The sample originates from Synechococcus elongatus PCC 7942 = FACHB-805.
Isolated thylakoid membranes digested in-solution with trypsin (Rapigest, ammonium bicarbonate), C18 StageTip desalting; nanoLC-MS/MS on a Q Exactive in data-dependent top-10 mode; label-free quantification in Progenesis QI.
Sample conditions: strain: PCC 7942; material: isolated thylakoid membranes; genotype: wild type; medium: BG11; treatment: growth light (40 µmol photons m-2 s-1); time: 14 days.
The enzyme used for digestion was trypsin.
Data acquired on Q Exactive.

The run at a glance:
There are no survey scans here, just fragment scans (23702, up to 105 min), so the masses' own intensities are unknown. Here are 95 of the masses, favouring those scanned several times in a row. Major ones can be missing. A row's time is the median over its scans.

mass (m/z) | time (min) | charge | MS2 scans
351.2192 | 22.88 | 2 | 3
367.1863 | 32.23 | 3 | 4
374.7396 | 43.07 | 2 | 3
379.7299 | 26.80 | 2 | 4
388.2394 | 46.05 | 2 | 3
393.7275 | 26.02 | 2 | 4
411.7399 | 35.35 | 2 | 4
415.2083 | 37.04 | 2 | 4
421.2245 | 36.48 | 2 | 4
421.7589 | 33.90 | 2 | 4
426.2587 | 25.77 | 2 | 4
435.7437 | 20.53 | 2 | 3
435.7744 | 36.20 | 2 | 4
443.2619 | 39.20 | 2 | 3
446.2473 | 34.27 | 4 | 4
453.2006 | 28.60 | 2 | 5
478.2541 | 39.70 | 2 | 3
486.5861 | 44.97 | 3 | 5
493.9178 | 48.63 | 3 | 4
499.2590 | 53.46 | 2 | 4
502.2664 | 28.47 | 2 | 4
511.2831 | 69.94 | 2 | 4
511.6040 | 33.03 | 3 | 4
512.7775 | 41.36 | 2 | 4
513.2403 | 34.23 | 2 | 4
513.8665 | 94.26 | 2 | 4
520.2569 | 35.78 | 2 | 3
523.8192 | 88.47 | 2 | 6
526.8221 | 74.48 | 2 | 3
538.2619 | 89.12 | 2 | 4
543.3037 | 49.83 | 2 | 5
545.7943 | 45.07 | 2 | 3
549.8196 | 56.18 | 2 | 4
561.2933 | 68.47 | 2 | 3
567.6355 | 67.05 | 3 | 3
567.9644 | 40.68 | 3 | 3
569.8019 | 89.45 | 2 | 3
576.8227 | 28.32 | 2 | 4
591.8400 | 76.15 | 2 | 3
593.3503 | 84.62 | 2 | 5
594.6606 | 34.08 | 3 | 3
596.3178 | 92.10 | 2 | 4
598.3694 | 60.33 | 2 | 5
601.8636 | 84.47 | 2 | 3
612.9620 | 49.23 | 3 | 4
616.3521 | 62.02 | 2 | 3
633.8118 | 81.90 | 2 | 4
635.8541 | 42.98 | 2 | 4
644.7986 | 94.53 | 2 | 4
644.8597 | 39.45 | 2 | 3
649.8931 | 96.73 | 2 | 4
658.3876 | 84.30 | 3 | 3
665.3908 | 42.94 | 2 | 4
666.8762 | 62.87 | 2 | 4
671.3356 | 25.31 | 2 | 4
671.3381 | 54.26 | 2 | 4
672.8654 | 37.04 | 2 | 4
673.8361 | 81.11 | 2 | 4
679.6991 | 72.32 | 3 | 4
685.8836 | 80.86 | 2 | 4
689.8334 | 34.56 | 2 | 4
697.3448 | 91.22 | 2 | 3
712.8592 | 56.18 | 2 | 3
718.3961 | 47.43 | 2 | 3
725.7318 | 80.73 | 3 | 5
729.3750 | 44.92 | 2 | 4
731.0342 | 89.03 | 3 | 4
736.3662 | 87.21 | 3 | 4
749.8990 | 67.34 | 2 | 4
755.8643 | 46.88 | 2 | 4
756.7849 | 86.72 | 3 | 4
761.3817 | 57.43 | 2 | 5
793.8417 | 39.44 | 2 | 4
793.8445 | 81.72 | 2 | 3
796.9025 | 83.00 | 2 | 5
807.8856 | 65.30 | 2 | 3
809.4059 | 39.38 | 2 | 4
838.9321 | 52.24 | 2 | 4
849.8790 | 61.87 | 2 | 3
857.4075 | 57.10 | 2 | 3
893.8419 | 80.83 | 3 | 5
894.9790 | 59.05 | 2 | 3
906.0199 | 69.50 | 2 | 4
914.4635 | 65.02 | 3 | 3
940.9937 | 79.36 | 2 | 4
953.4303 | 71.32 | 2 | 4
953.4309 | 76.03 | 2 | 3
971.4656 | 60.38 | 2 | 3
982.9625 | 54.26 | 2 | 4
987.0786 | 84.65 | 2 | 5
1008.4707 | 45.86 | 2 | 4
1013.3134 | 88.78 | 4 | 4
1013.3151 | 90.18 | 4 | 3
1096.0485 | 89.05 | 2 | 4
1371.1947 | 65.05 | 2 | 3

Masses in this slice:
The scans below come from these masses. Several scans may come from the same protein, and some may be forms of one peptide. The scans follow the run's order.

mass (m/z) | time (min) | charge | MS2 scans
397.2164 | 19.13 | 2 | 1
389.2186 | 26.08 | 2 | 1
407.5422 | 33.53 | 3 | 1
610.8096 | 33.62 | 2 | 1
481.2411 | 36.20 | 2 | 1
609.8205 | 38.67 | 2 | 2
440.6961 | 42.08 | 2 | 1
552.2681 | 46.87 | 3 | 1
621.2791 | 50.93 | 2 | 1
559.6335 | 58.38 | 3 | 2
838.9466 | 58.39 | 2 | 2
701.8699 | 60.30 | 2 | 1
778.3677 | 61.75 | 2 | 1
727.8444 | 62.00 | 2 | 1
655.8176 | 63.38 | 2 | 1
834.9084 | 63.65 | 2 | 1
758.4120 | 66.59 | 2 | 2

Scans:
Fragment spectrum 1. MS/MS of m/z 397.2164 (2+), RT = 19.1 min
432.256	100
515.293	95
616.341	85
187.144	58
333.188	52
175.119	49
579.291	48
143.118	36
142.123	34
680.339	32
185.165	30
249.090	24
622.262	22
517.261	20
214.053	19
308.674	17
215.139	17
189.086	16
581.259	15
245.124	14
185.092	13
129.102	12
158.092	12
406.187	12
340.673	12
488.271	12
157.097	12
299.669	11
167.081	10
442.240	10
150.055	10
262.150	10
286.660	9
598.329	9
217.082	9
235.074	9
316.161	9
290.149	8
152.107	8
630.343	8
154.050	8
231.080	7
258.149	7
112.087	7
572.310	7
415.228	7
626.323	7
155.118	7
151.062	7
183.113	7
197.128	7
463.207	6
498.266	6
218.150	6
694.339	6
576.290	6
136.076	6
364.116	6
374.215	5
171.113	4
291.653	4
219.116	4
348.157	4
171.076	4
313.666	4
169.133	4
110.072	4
Likeliest peptide: ITM(ox)VASR (0.99)
Explained peaks:
112.087 imm. R-NH3
158.092 y1-NH3
175.119 y1
187.144 a2
197.128 b2-H2O
215.139 b2
245.124 y2-NH3
258.149 y5-CH4SO²⁺
262.150 y2
290.149 y5²⁺
308.674 y6-CH4SO²⁺
316.161 y3-NH3
333.188 y3
340.673 y6²⁺
348.157 int(TM(ox)V)
415.228 y4-NH3
432.256 y4
515.293 y5-CH4SO
579.291 y5
616.341 y6-CH4SO
680.339 y6

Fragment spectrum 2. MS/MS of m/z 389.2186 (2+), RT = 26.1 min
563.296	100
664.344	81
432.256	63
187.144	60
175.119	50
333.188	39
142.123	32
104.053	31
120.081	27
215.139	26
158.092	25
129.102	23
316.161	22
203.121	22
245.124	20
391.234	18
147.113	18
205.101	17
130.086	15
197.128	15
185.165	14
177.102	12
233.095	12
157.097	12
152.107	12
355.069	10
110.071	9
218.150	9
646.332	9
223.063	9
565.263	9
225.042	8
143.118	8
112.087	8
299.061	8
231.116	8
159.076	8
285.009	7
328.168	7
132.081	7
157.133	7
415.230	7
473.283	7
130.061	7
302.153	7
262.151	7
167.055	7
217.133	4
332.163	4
Compared with scan 1, the neutral mass is about 16.00 Da lighter. The peaks in common include that scan's b2, y1, y2, y3 and y4. Shifted by that mass: scan 1's y5 to 563.296, y6 to 664.344.
Likeliest peptide: ITMVASR (0.99)
Explained peaks:
104.053 imm. M
112.087 imm. R-NH3
158.092 y1-NH3
159.076 int(AS)
175.119 y1
187.144 a2
197.128 b2-H2O
203.121 int(MV-CO)
205.101 int(TM-CO)
215.139 b2
231.116 int(MV)
233.095 int(TM)
245.124 y2-NH3
262.151 y2
302.153 int(MVA)
316.161 y3-NH3
328.168 b3-H2O
332.163 int(TMV)
333.188 y3
415.230 y4-NH3
432.256 y4
563.296 y5
646.332 y6-H2O
664.344 y6

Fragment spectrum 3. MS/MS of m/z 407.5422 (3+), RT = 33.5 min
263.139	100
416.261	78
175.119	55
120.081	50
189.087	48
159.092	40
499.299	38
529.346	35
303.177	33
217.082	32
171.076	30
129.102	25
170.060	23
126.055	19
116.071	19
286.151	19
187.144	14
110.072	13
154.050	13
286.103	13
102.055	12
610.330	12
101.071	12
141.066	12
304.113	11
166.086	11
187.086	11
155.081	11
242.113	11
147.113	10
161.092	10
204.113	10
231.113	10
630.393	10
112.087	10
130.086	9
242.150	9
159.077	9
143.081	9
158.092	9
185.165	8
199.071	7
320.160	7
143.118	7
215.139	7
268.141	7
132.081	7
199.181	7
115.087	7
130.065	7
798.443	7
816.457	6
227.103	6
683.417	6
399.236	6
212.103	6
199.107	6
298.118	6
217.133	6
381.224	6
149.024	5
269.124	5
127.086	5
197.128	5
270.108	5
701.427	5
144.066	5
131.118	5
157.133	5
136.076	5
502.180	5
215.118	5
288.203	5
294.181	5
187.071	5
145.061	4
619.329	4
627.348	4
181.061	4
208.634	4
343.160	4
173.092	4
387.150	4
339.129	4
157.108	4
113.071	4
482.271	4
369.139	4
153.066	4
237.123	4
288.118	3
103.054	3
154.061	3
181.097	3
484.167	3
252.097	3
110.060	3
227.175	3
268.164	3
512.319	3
Likeliest peptide: SESTDATLLQR (0.99)
Explained peaks:
101.071 imm. Q
102.055 imm. E
112.087 imm. R-NH3
157.108 y1-H2O
158.092 y1-NH3
175.119 y1
189.087 a2
199.071 b2-H2O
208.634 y3²⁺
217.082 b2
270.108 int(TDA-H2O)
286.103 b3-H2O
286.151 y2-NH3
288.118 int(TDA)
303.177 y2
304.113 b3
387.150 b4-H2O
399.236 y3-NH3
416.261 y3
502.180 b5-H2O
512.319 y4-NH3
529.346 y4
630.393 y5
683.417 y6-H2O
701.427 y6
798.443 y7-H2O
816.457 y7

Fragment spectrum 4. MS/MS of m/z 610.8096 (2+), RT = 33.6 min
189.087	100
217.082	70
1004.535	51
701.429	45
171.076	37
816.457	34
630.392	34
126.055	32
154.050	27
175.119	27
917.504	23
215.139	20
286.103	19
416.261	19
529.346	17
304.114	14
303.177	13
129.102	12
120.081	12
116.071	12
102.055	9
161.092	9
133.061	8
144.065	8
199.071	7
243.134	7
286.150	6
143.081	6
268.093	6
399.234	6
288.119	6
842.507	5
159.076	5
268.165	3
Same neutral mass as scan 3, at another charge and at about the same time. The peaks in common include that scan's b3, y1, y2, y3, y4, y5, y6 and y7.
Likeliest peptide: SESTDATLLQR (0.99)
Explained peaks:
102.055 imm. E
175.119 y1
189.087 a2
199.071 b2-H2O
215.139 int(TL)
217.082 b2
286.103 b3-H2O
286.150 y2-NH3
288.119 int(TDA)
303.177 y2
304.114 b3
399.234 y3-NH3
416.261 y3
529.346 y4
630.392 y5
701.429 y6
816.457 y7
917.504 y8
1004.535 y9

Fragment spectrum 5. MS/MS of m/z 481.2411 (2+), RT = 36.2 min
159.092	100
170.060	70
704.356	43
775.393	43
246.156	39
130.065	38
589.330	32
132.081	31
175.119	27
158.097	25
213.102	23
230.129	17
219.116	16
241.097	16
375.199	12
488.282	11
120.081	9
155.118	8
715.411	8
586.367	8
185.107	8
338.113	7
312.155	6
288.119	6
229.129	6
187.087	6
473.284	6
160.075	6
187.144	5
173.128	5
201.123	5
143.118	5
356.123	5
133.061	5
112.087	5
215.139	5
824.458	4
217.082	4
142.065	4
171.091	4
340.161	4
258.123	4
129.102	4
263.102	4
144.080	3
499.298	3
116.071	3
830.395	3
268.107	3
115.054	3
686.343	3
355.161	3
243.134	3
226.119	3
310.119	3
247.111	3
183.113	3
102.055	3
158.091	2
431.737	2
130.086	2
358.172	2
Likeliest peptide: WADTLEAR (0.99)
Explained peaks:
102.055 imm. E
112.087 imm. R-NH3
158.091 y1-NH3
159.092 imm. W
175.119 y1
187.144 int(TL-CO)
215.139 int(TL)
217.082 int(DT)
229.129 y2-NH3
230.129 a2
243.134 int(LE)
246.156 y2
258.123 b2
288.119 int(ADT)
358.172 y3-NH3
375.199 y3
488.282 y4
589.330 y5
686.343 y6-H2O
704.356 y6
775.393 y7

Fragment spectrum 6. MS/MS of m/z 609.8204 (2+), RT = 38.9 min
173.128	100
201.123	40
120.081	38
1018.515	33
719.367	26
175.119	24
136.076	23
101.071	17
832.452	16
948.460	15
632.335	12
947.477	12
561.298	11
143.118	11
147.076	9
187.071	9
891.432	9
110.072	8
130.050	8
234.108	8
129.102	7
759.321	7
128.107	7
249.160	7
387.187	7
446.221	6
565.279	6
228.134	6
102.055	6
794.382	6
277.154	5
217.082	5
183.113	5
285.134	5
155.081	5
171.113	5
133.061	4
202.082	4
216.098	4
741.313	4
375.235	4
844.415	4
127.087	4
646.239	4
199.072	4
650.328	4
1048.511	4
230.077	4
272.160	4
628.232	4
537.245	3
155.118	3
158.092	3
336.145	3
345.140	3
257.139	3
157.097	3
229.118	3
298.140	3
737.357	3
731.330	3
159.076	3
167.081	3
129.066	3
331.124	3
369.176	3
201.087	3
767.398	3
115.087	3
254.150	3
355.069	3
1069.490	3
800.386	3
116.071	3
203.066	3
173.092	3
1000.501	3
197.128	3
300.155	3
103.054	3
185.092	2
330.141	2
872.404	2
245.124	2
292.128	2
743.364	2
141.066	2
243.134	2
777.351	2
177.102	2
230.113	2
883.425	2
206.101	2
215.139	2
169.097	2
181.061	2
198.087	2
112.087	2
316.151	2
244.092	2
Likeliest peptide: TVADLSAGEISR (0.99)
Explained peaks:
101.071 int(AG-CO)
102.055 imm. E
112.087 imm. R-NH3
129.066 int(AG)
141.066 int(SA-H2O)
143.118 int(VA-CO)
158.092 y1-NH3
159.076 int(SA)
171.113 int(VA)
173.128 a2
175.119 y1
183.113 b2-H2O
187.071 int(AD)
198.087 int(SAG-H2O)
201.123 b2
215.139 int(EI-CO)
216.098 int(SAG)
229.118 int(DL)
243.134 int(EI)
245.124 y2-NH3
254.150 b3-H2O
272.160 b3
298.140 int(DLS-H2O)
300.155 int(ADL)
316.151 int(DLS)
345.140 int(SAGE)
369.176 b4-H2O
375.235 y3
387.187 b4
561.298 y5
632.335 y6
719.367 y7
832.452 y8
947.477 y9
1000.501 y10-H2O
1018.515 y10

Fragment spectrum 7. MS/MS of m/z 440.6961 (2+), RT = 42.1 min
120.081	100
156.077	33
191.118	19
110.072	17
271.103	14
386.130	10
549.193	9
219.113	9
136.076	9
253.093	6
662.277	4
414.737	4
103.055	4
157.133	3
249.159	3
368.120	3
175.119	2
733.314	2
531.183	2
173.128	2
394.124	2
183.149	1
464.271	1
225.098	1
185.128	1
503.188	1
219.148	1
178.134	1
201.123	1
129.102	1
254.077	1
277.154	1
Likeliest peptide: FALYDDH (0.99)
Explained peaks:
110.072 imm. H
120.081 imm. F
136.076 imm. Y
156.077 y1
157.133 int(AL-CO)
185.128 int(AL)
191.118 a2
219.113 b2
249.159 int(LY-CO)
253.093 y2-H2O
271.103 y2
277.154 int(LY)
368.120 y3-H2O
386.130 y3
394.124 int(YDD)
531.183 y4-H2O
549.193 y4
662.277 y5
733.314 y6

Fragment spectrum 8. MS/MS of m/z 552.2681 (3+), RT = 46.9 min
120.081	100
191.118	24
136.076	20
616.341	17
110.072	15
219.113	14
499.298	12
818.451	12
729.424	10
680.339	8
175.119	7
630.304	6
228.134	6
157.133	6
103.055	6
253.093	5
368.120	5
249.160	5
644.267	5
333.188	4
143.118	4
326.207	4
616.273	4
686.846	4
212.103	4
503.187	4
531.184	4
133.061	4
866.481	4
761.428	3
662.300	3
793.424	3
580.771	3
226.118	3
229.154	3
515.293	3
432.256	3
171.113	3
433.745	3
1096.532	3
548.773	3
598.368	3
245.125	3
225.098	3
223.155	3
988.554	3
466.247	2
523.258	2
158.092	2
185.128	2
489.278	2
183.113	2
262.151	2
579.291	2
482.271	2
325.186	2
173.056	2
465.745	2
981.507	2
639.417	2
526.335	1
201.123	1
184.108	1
Against scan 1, this peptide measures about 861.36 Da heavier. Recurring here: scan 1's y1, y2, y3, y4, y5 and y6.
Likeliest peptide: FALYDDHITM(ox)VASR (0.99)
Explained peaks:
110.072 imm. H
120.081 imm. F
136.076 imm. Y
157.133 int(AL-CO)
158.092 y1-NH3
175.119 y1
185.128 int(AL)
191.118 a2
219.113 b2
225.098 int(DH-CO)
245.125 y2-NH3
253.093 int(DH)
262.151 y2
333.188 y3
368.120 int(DDH)
432.256 y4
433.745 y8-CH4SO²⁺
465.745 y8²⁺
515.293 y5-CH4SO
523.258 y9²⁺
531.184 int(YDDH)
548.773 y10-CH4SO²⁺
579.291 y5
580.771 y10²⁺
616.341 y6-CH4SO
630.304 y11-CH4SO²⁺
662.300 y11²⁺
680.339 y6
729.424 y7-CH4SO
793.424 y7
866.481 y8-CH4SO
981.507 y9-CH4SO
1096.532 y10-CH4SO
Probable second peptide in the scan: LGIGYVPQVR [z=2] - b2 171.113, y4 499.298, y5 598.368, y6 761.428, y7 818.451, y9 988.554

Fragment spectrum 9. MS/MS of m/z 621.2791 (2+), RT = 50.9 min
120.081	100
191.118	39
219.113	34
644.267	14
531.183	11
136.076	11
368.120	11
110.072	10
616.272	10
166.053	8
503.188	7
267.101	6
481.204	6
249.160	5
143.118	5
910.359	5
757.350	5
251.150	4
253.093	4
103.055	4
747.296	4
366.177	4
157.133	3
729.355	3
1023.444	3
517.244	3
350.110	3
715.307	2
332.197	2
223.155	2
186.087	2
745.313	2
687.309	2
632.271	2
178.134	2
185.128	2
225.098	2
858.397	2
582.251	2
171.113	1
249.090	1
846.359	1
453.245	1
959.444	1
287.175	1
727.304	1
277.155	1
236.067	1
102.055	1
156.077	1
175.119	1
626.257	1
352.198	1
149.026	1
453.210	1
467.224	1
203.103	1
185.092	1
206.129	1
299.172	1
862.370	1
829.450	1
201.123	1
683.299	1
Relative to scan 8, the neutral mass is about 413.24 Da lighter. Shared peaks include that scan's b2. Shifted by that mass: that scan's y5 to 166.053 (y1 here), y6 to 267.101 (y2 here).
Likeliest peptide: FALYDDHITM(ox) (0.99)
Explained peaks:
102.055 y1-CH4SO
110.072 imm. H
120.081 imm. F
136.076 imm. Y
157.133 int(AL-CO)
166.053 y1
185.128 int(AL)
191.118 a2
203.103 y2-CH4SO
219.113 b2
223.155 int(HI-CO)
225.098 int(DH-CO)
249.090 y2-H2O
249.160 int(LY-CO)
251.150 int(HI)
253.093 int(DH)
267.101 y2
277.155 int(LY)
332.197 b3
352.198 int(HIT)
366.177 int(DHI)
368.120 int(DDH)
453.245 y4-CH4SO
467.224 int(DHIT)
481.204 int(DDHI)
517.244 y4
531.183 int(YDDH)
632.271 y5
683.299 y6-CH4SO
747.296 y6
846.359 y7-CH4SO
862.370 b7
910.359 y7
959.444 y8-CH4SO
1023.444 y8

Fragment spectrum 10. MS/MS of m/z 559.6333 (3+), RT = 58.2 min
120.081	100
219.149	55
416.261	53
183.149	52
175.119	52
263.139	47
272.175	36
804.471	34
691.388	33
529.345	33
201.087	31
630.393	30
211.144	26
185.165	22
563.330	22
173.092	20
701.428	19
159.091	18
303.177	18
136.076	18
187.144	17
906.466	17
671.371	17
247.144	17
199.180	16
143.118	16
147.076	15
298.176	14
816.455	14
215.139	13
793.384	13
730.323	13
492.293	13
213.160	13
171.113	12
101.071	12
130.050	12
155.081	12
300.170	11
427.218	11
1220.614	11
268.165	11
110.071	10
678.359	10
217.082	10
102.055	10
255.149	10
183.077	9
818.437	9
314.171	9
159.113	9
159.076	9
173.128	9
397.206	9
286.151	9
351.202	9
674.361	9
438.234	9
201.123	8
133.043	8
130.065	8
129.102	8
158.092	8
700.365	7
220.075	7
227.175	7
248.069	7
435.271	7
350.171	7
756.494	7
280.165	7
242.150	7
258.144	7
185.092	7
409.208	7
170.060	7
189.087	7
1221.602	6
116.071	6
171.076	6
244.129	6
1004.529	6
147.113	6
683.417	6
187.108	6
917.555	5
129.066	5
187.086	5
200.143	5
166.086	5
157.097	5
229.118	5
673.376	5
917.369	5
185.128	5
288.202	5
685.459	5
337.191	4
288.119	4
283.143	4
Against scan 3, this peptide measures about 456.27 Da heavier. Recurring here: scan 3's y1, y2, y3, y4, y5, y6 and y7.
Likeliest peptide: VFPLSESTDATLLQR (0.99)
Explained peaks:
101.071 imm. Q
102.055 imm. E
120.081 imm. F
158.092 y1-NH3
175.119 y1
219.149 a2
247.144 b2
280.165 int(PLS-H2O)
286.151 y2-NH3
288.119 int(TDA)
298.176 int(PLS)
303.177 y2
416.261 y3
427.218 int(PLSE)
529.345 y4
630.393 y5
683.417 y6-H2O
701.428 y6
816.455 y7
1004.529 y9
1220.614 y11

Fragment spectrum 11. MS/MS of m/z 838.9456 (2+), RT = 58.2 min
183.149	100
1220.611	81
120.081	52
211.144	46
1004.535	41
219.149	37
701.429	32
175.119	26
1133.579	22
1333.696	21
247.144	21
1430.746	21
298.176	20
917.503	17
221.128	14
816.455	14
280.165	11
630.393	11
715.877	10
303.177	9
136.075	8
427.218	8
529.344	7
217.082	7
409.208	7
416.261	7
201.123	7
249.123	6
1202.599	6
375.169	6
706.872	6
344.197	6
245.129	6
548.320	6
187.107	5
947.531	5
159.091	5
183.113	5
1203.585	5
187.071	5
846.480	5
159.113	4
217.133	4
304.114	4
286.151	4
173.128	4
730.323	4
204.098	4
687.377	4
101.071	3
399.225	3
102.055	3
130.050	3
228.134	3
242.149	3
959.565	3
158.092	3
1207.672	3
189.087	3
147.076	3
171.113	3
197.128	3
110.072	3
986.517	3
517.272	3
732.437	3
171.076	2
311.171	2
The same neutral mass as scan 10, at another charge and at about the same time. Shared peaks include scan 10's y2, y3, y4, y5, y6, y7, y9 and y11.
Likeliest peptide: VFPLSESTDATLLQR (0.99)
Explained peaks:
101.071 imm. Q
102.055 imm. E
120.081 imm. F
158.092 y1-NH3
171.076 int(ST-H2O)
173.128 int(LS-CO)
175.119 y1
183.113 int(LS-H2O)
183.149 int(PL-CO)
187.071 int(DA)
189.087 int(ST)
201.123 int(LS)
211.144 int(PL)
217.082 int(SE)
217.133 int(FP-CO)
219.149 a2
242.149 int(LQ)
245.129 int(FP)
247.144 b2
280.165 int(PLS-H2O)
286.151 y2-NH3
298.176 int(PLS)
303.177 y2
304.114 int(SES)
344.197 b3
416.261 y3
427.218 int(PLSE)
529.344 y4
630.393 y5
701.429 y6
706.872 y13-H2O²⁺
715.877 y13²⁺
816.455 y7
917.503 y8
986.517 y9-H2O
1004.535 y9
1133.579 y10
1202.599 y11-H2O
1203.585 y11-NH3
1220.611 y11
1333.696 y12
1430.746 y13

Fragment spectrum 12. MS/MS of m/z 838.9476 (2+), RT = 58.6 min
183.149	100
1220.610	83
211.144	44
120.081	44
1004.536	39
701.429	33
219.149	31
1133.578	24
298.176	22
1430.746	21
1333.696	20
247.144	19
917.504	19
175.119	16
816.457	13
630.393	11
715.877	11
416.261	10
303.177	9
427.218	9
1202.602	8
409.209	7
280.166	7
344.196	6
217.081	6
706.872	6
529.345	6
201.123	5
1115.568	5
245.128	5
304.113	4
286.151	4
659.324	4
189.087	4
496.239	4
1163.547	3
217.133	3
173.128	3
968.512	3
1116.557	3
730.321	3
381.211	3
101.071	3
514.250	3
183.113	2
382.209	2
The same neutral mass as scan 10, in a different charge state and at about the same time. Recurring here: that scan's y2, y3, y4, y5, y6, y7, y9 and y11.
Likeliest peptide: VFPLSESTDATLLQR (0.99)
Explained peaks:
101.071 imm. Q
120.081 imm. F
173.128 int(LS-CO)
175.119 y1
183.113 int(LS-H2O)
183.149 int(PL-CO)
189.087 int(ST)
201.123 int(LS)
211.144 int(PL)
217.081 int(SE)
217.133 int(FP-CO)
219.149 a2
245.128 int(FP)
247.144 b2
280.166 int(PLS-H2O)
286.151 y2-NH3
298.176 int(PLS)
303.177 y2
304.113 int(SES)
344.196 b3
416.261 y3
427.218 int(PLSE)
514.250 int(PLSES)
529.345 y4
630.393 y5
701.429 y6
706.872 y13-H2O²⁺
715.877 y13²⁺
816.457 y7
917.504 y8
1004.536 y9
1115.568 y10-H2O
1116.557 y10-NH3
1133.578 y10
1202.602 y11-H2O
1220.610 y11
1333.696 y12
1430.746 y13

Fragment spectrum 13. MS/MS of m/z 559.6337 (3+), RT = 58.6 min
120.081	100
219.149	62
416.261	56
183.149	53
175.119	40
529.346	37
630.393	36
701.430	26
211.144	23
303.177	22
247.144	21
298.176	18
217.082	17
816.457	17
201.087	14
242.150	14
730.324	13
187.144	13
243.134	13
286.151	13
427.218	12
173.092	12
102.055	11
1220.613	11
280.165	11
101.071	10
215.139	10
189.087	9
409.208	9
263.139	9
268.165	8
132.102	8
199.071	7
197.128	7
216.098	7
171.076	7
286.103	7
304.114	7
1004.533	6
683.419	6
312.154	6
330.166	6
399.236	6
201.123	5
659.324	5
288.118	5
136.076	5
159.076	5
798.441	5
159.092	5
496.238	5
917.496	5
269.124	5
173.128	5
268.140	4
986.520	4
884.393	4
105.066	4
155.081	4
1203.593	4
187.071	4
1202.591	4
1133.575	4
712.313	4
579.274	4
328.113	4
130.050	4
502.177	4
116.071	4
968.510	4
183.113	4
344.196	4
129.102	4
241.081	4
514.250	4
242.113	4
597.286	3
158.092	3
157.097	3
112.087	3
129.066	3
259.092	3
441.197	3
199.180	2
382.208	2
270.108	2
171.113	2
Same precursor as scan 10 and at about the same time. Shared peaks include that scan's y2, y3, y4, y5, y6, y7, y9 and y11.
Likeliest peptide: VFPLSESTDATLLQR (0.99)
Explained peaks:
101.071 imm. Q
102.055 imm. E
112.087 imm. R-NH3
120.081 imm. F
155.081 int(AT-H2O)
158.092 y1-NH3
159.076 int(DA-CO)
171.076 int(ST-H2O)
173.092 int(AT)
173.128 int(LS-CO)
175.119 y1
183.113 int(LS-H2O)
183.149 int(PL-CO)
187.071 int(DA)
187.144 int(TL-CO)
189.087 int(ST)
197.128 int(TL-H2O)
199.071 int(SE-H2O)
201.123 int(LS)
211.144 int(PL)
215.139 int(TL)
217.082 int(SE)
219.149 a2
242.150 int(LQ)
247.144 b2
270.108 int(TDA-H2O)
280.165 int(PLS-H2O)
286.103 int(SES-H2O)
286.151 y2-NH3
288.118 int(TDA)
298.176 int(PLS)
303.177 y2
304.114 int(SES)
312.154 int(LSE-H2O)
330.166 int(LSE)
344.196 b3
399.236 y3-NH3
416.261 y3
427.218 int(PLSE)
514.250 int(PLSES)
529.346 y4
630.393 y5
683.419 y6-H2O
701.430 y6
798.441 y7-H2O
816.457 y7
986.520 y9-H2O
1004.533 y9
1133.575 y10
1202.591 y11-H2O
1203.593 y11-NH3
1220.613 y11

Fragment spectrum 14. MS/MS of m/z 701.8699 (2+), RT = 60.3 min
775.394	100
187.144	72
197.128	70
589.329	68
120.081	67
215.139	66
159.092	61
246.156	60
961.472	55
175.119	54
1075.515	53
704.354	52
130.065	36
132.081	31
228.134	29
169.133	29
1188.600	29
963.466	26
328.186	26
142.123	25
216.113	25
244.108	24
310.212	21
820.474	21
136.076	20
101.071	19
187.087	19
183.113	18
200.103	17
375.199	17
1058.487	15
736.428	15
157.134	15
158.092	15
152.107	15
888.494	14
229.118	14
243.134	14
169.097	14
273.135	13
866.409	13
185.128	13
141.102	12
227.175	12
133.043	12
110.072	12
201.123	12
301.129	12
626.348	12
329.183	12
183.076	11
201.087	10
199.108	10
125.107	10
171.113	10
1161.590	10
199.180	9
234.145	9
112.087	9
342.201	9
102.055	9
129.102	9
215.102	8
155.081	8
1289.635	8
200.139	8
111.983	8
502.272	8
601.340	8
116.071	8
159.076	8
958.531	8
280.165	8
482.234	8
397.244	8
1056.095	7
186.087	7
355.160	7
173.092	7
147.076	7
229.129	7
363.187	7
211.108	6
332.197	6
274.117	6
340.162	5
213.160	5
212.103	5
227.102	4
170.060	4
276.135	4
Relative to scan 5, this peptide measures about 441.26 Da heavier. Recurring here: that scan's y1, y2, y3, y5, y6 and y7.
Likeliest peptide: LTLNWADTLEAR (0.99)
Explained peaks:
102.055 imm. E
112.087 imm. R-NH3
158.092 y1-NH3
159.092 imm. W
173.092 int(EA-CO)
175.119 y1
183.076 int(EA-H2O)
187.144 a2
197.128 b2-H2O
200.139 int(LN-CO)
201.087 int(EA)
215.139 b2
228.134 int(LN)
229.129 y2-NH3
243.134 int(LE)
246.156 y2
273.135 int(NW-CO)
301.129 int(NW)
310.212 b3-H2O
329.183 int(TLN)
375.199 y3
589.329 y5
704.354 y6
775.394 y7
961.472 y8
1058.487 y9-NH3
1075.515 y9
1188.600 y10

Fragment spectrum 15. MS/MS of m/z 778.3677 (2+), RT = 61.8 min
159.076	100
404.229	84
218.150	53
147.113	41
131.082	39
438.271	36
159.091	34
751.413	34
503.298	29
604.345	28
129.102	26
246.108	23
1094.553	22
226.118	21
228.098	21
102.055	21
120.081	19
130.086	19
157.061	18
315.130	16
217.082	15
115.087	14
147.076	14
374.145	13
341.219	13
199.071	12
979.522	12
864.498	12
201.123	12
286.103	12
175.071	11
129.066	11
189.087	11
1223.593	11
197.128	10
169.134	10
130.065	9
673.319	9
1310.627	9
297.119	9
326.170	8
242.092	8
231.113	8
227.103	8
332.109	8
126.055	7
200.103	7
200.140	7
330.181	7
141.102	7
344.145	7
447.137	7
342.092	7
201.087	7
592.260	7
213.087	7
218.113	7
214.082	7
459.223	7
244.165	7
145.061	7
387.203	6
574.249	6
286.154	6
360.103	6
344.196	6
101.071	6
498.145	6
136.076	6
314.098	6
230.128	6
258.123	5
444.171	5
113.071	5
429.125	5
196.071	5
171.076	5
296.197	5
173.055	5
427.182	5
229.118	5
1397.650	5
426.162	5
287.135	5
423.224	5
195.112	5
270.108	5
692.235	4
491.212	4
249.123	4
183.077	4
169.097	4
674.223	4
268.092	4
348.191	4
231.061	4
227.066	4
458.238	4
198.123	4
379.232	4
Likeliest peptide: TGSSEDDLFTVWAK (0.99)
Explained peaks:
102.055 imm. E
120.081 imm. F
129.102 y1-H2O
130.086 y1-NH3
131.082 a2
145.061 int(GS)
147.076 int(SS-CO)
147.113 y1
157.061 int(SS-H2O)
159.076 b2
159.091 imm. W
175.071 int(SS)
189.087 int(SE-CO)
199.071 int(SE-H2O)
200.140 y2-H2O
201.123 y2-NH3
217.082 int(SE)
218.113 a3
218.150 y2
228.098 b3-H2O
229.118 int(DL)
230.128 int(WA-CO)
231.061 int(DD)
231.113 int(FT-H2O)
246.108 b3
249.123 int(FT)
258.123 int(WA)
286.154 int(VW)
314.098 int(SED-H2O)
315.130 b4-H2O
330.181 int(FTV-H2O)
332.109 int(SED)
342.092 int(EDD-H2O)
344.145 int(DDL)
348.191 int(FTV)
360.103 int(EDD)
387.203 y3-NH3
404.229 y3
444.171 b5-H2O
447.137 int(SEDD)
458.238 int(TVWA)
491.212 int(DDLF)
503.298 y4
604.345 y5
674.223 b7-H2O
692.235 b7
751.413 y6
864.498 y7
979.522 y8
1094.553 y9
1223.593 y10
1310.627 y11
1397.650 y12

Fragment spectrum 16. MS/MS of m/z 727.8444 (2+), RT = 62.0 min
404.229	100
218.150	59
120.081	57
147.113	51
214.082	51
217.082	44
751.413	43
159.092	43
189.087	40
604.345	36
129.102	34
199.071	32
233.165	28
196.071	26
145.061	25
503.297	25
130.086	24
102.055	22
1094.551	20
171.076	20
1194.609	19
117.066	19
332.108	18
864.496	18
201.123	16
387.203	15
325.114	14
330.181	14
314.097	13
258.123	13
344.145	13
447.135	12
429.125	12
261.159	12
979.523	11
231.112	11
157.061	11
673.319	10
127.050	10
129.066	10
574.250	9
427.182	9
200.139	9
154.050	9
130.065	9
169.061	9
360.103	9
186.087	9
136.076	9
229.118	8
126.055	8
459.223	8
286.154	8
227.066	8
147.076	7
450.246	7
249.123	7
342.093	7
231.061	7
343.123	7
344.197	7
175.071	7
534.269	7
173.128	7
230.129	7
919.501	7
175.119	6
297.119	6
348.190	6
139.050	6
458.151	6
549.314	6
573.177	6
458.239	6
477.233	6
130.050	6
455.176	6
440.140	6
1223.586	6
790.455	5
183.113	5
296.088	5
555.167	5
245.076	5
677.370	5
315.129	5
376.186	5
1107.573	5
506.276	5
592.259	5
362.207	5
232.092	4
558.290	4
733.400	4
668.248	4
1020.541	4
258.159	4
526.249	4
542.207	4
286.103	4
Relative to scan 15, this peptide measures about 101.05 Da lighter. The peaks in common include scan 15's y3, y4, y5, y6, y7, y8, y9 and y10. Moved by the same mass: that scan's b3 to 145.061 (b2 here).
Likeliest peptide: GSSEDDLFTVWAK (0.99)
Explained peaks:
102.055 imm. E
117.066 a2
120.081 imm. F
127.050 b2-H2O
129.102 y1-H2O
130.086 y1-NH3
145.061 b2
147.076 int(SS-CO)
147.113 y1
157.061 int(SS-H2O)
159.092 imm. W
175.071 int(SS)
189.087 int(SE-CO)
199.071 int(SE-H2O)
200.139 y2-H2O
201.123 y2-NH3
214.082 b3-H2O
217.082 int(SE)
218.150 y2
227.066 int(ED-H2O)
229.118 int(DL)
230.129 int(WA-CO)
231.061 int(DD)
231.112 int(FT-H2O)
232.092 b3
233.165 int(LF-CO)
245.076 int(ED)
249.123 int(FT)
258.123 int(WA)
258.159 int(VW-CO)
261.159 int(LF)
286.154 int(VW)
314.097 int(SED-H2O)
330.181 int(FTV-H2O)
332.108 int(SED)
342.093 int(EDD-H2O)
343.123 b4-H2O
344.145 int(DDL)
344.197 int(LFT-H2O)
348.190 int(FTV)
360.103 int(EDD)
362.207 int(LFT)
376.186 int(DLF)
387.203 y3-NH3
404.229 y3
447.135 int(SEDD)
458.151 b5-H2O
458.239 int(TVWA)
477.233 int(DLFT)
503.297 y4
534.269 int(FTVW)
573.177 b6-H2O
604.345 y5
733.400 y6-H2O
751.413 y6
864.496 y7
979.523 y8
1094.551 y9
1223.586 y10

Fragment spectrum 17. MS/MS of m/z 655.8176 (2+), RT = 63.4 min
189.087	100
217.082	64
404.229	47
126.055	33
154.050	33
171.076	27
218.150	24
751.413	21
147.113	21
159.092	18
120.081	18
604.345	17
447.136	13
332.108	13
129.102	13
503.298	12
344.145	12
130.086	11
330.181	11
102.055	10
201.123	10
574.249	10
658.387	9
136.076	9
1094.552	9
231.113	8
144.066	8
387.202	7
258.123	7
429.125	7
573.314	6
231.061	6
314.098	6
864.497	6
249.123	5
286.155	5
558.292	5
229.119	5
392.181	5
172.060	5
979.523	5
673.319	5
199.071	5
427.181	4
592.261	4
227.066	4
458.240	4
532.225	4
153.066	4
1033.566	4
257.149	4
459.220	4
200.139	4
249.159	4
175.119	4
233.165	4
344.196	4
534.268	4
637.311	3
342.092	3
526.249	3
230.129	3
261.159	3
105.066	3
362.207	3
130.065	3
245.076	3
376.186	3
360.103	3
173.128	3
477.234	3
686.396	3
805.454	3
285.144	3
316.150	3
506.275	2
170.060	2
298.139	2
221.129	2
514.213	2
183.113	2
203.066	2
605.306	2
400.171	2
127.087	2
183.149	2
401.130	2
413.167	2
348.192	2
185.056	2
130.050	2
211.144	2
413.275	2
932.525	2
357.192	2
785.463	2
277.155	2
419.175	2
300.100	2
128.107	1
Relative to scan 16, the neutral mass is about 144.05 Da lighter. Shared peaks include that scan's y2, y3, y4, y5, y6, y7, y8 and y9.
Likeliest peptide: SEDDLFTVWAK (0.99)
Explained peaks:
102.055 imm. E
120.081 imm. F
129.102 y1-H2O
130.086 y1-NH3
147.113 y1
159.092 imm. W
189.087 a2
199.071 b2-H2O
200.139 y2-H2O
201.123 y2-NH3
203.066 int(DD-CO)
217.082 b2
218.150 y2
221.129 int(FT-CO)
227.066 int(ED-H2O)
229.119 int(DL)
230.129 int(WA-CO)
231.061 int(DD)
231.113 int(FT-H2O)
233.165 int(LF-CO)
245.076 int(ED)
249.123 int(FT)
258.123 int(WA)
261.159 int(LF)
286.155 int(VW)
314.098 b3-H2O
330.181 int(FTV-H2O)
332.108 b3
342.092 int(EDD-H2O)
344.145 int(DDL)
344.196 int(LFT-H2O)
348.192 int(FTV)
357.192 int(VWA)
360.103 int(EDD)
362.207 int(LFT)
376.186 int(DLF)
387.202 y3-NH3
404.229 y3
429.125 b4-H2O
447.136 b4
458.240 int(TVWA)
477.234 int(DLFT)
503.298 y4
534.268 int(FTVW)
604.345 y5
751.413 y6
864.497 y7
979.523 y8
1094.552 y9

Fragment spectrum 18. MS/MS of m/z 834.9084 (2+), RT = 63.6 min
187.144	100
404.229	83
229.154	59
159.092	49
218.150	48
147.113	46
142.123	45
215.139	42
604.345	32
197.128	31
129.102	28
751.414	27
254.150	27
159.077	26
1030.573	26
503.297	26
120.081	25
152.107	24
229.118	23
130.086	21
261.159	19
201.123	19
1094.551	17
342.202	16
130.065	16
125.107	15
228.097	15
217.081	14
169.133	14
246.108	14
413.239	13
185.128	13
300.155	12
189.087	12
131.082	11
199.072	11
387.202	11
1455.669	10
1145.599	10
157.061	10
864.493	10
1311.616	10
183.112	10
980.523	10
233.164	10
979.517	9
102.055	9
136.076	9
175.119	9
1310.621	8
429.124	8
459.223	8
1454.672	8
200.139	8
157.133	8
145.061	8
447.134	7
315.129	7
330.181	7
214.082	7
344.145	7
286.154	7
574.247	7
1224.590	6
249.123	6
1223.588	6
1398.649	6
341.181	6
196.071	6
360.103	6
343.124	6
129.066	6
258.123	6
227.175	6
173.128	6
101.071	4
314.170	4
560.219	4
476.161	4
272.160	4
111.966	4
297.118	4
Compared with scan 15, this peptide measures about 113.08 Da heavier. Recurring here: scan 15's y4, y5, y6, y7, y8, y9, y10 and y11. Shifted by that mass: that scan's b2 to 272.160 (b3 here).
Likeliest peptide: LTGSSEDDLFTVWAK (0.99)
Explained peaks:
102.055 imm. E
120.081 imm. F
129.102 y1-H2O
130.086 y1-NH3
131.082 int(TG-CO)
145.061 int(GS)
147.113 y1
159.077 int(TG)
159.092 imm. W
187.144 a2
189.087 int(SE-CO)
197.128 b2-H2O
199.072 int(SE-H2O)
200.139 y2-H2O
201.123 y2-NH3
215.139 b2
217.081 int(SE)
218.150 y2
228.097 int(TGS-H2O)
229.118 int(DL)
233.164 int(LF-CO)
246.108 int(TGS)
249.123 int(FT)
254.150 b3-H2O
258.123 int(WA)
261.159 int(LF)
272.160 b3
286.154 int(VW)
341.181 b4-H2O
344.145 int(DDL)
360.103 int(EDD)
387.202 y3-NH3
404.229 y3
447.134 int(SEDD)
503.297 y4
604.345 y5
751.414 y6
864.493 y7
979.517 y8
980.523 y8 M+1
1094.551 y9
1223.588 y10
1224.590 y10 M+1
1310.621 y11
1311.616 y11 M+1
1454.672 y13
1455.669 y13 M+1

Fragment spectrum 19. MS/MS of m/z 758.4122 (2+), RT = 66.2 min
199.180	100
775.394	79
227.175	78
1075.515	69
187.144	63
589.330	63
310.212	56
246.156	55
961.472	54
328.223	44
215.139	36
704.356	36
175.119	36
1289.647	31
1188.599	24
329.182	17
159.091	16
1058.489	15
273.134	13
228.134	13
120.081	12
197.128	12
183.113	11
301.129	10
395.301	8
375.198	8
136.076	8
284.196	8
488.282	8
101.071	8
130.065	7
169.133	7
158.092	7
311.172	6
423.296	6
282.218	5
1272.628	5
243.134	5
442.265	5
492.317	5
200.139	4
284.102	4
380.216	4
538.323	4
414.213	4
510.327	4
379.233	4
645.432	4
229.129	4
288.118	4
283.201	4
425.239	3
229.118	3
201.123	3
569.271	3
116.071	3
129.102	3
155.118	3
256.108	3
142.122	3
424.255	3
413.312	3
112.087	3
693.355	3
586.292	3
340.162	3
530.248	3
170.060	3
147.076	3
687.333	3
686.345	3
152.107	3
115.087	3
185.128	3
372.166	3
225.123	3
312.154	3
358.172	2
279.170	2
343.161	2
Relative to scan 14, this peptide measures about 113.08 Da heavier. Recurring here: scan 14's y2, y3, y5, y6, y7, y8, y9 and y10. Shifted by that mass: scan 14's b2 to 328.223 (b3 here).
Likeliest peptide: LLTLNWADTLEAR (0.99)
Explained peaks:
112.087 imm. R-NH3
158.092 y1-NH3
159.091 imm. W
175.119 y1
187.144 int(LT-CO)
197.128 int(LT-H2O)
199.180 a2
200.139 int(LN-CO)
215.139 int(LT)
225.123 int(LE-H2O)
227.175 b2
228.134 int(LN)
229.129 y2-NH3
243.134 int(LE)
246.156 y2
273.134 int(NW-CO)
288.118 int(ADT)
301.129 int(NW)
310.212 b3-H2O
311.172 int(TLN-H2O)
328.223 b3
329.182 int(TLN)
358.172 y3-NH3
372.166 int(NWA)
375.198 y3
414.213 int(LNW)
423.296 b4-H2O
442.265 int(LTLN)
488.282 y4
538.323 b5-NH3
586.292 y10-NH3²⁺
589.330 y5
686.345 y6-H2O
687.333 y6-NH3
693.355 y12-NH3²⁺
704.356 y6
775.394 y7
961.472 y8
1058.489 y9-NH3
1075.515 y9
1188.599 y10
1272.628 y11-NH3
1289.647 y11

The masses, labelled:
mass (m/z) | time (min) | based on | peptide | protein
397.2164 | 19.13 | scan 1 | ITM(ox)VASR | YbjN domain-containing protein (Q31NC7)
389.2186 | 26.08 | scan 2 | ITMVASR | YbjN domain-containing protein (Q31NC7)
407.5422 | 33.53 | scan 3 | SESTDATLLQR | YbjN domain-containing protein (Q31NC7)
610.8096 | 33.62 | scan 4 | SESTDATLLQR | YbjN domain-containing protein (Q31NC7)
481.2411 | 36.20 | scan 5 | WADTLEAR | YbjN domain-containing protein (Q31NC7)
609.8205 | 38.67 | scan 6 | TVADLSAGEISR | YbjN domain-containing protein (Q31NC7)
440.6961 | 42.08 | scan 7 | FALYDDH | YbjN domain-containing protein (Q31NC7)
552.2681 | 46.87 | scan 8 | FALYDDHITM(ox)VASR | YbjN domain-containing protein (Q31NC7)
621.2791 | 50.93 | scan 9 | FALYDDHITM(ox) | YbjN domain-containing protein (Q31NC7)
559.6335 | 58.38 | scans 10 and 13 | VFPLSESTDATLLQR | YbjN domain-containing protein (Q31NC7)
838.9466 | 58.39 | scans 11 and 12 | VFPLSESTDATLLQR | YbjN domain-containing protein (Q31NC7)
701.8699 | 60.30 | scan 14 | LTLNWADTLEAR | YbjN domain-containing protein (Q31NC7)
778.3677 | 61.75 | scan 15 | TGSSEDDLFTVWAK | YbjN domain-containing protein (Q31NC7)
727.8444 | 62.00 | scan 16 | GSSEDDLFTVWAK | YbjN domain-containing protein (Q31NC7)
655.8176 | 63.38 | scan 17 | SEDDLFTVWAK | YbjN domain-containing protein (Q31NC7)
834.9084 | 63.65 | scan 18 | LTGSSEDDLFTVWAK | YbjN domain-containing protein (Q31NC7)
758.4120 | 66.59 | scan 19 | LLTLNWADTLEAR | YbjN domain-containing protein (Q31NC7)

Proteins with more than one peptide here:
- Scans 1, 2, 3, 4, 5, 6, 7, 8, 9, 10, 11, 12, 13, 14, 15, 16, 17, 18 and 19: 14 peptides of YbjN domain-containing protein (Synpcc7942_1412, Q31NC7). These scans cover residues 63-131 of its 149 residues.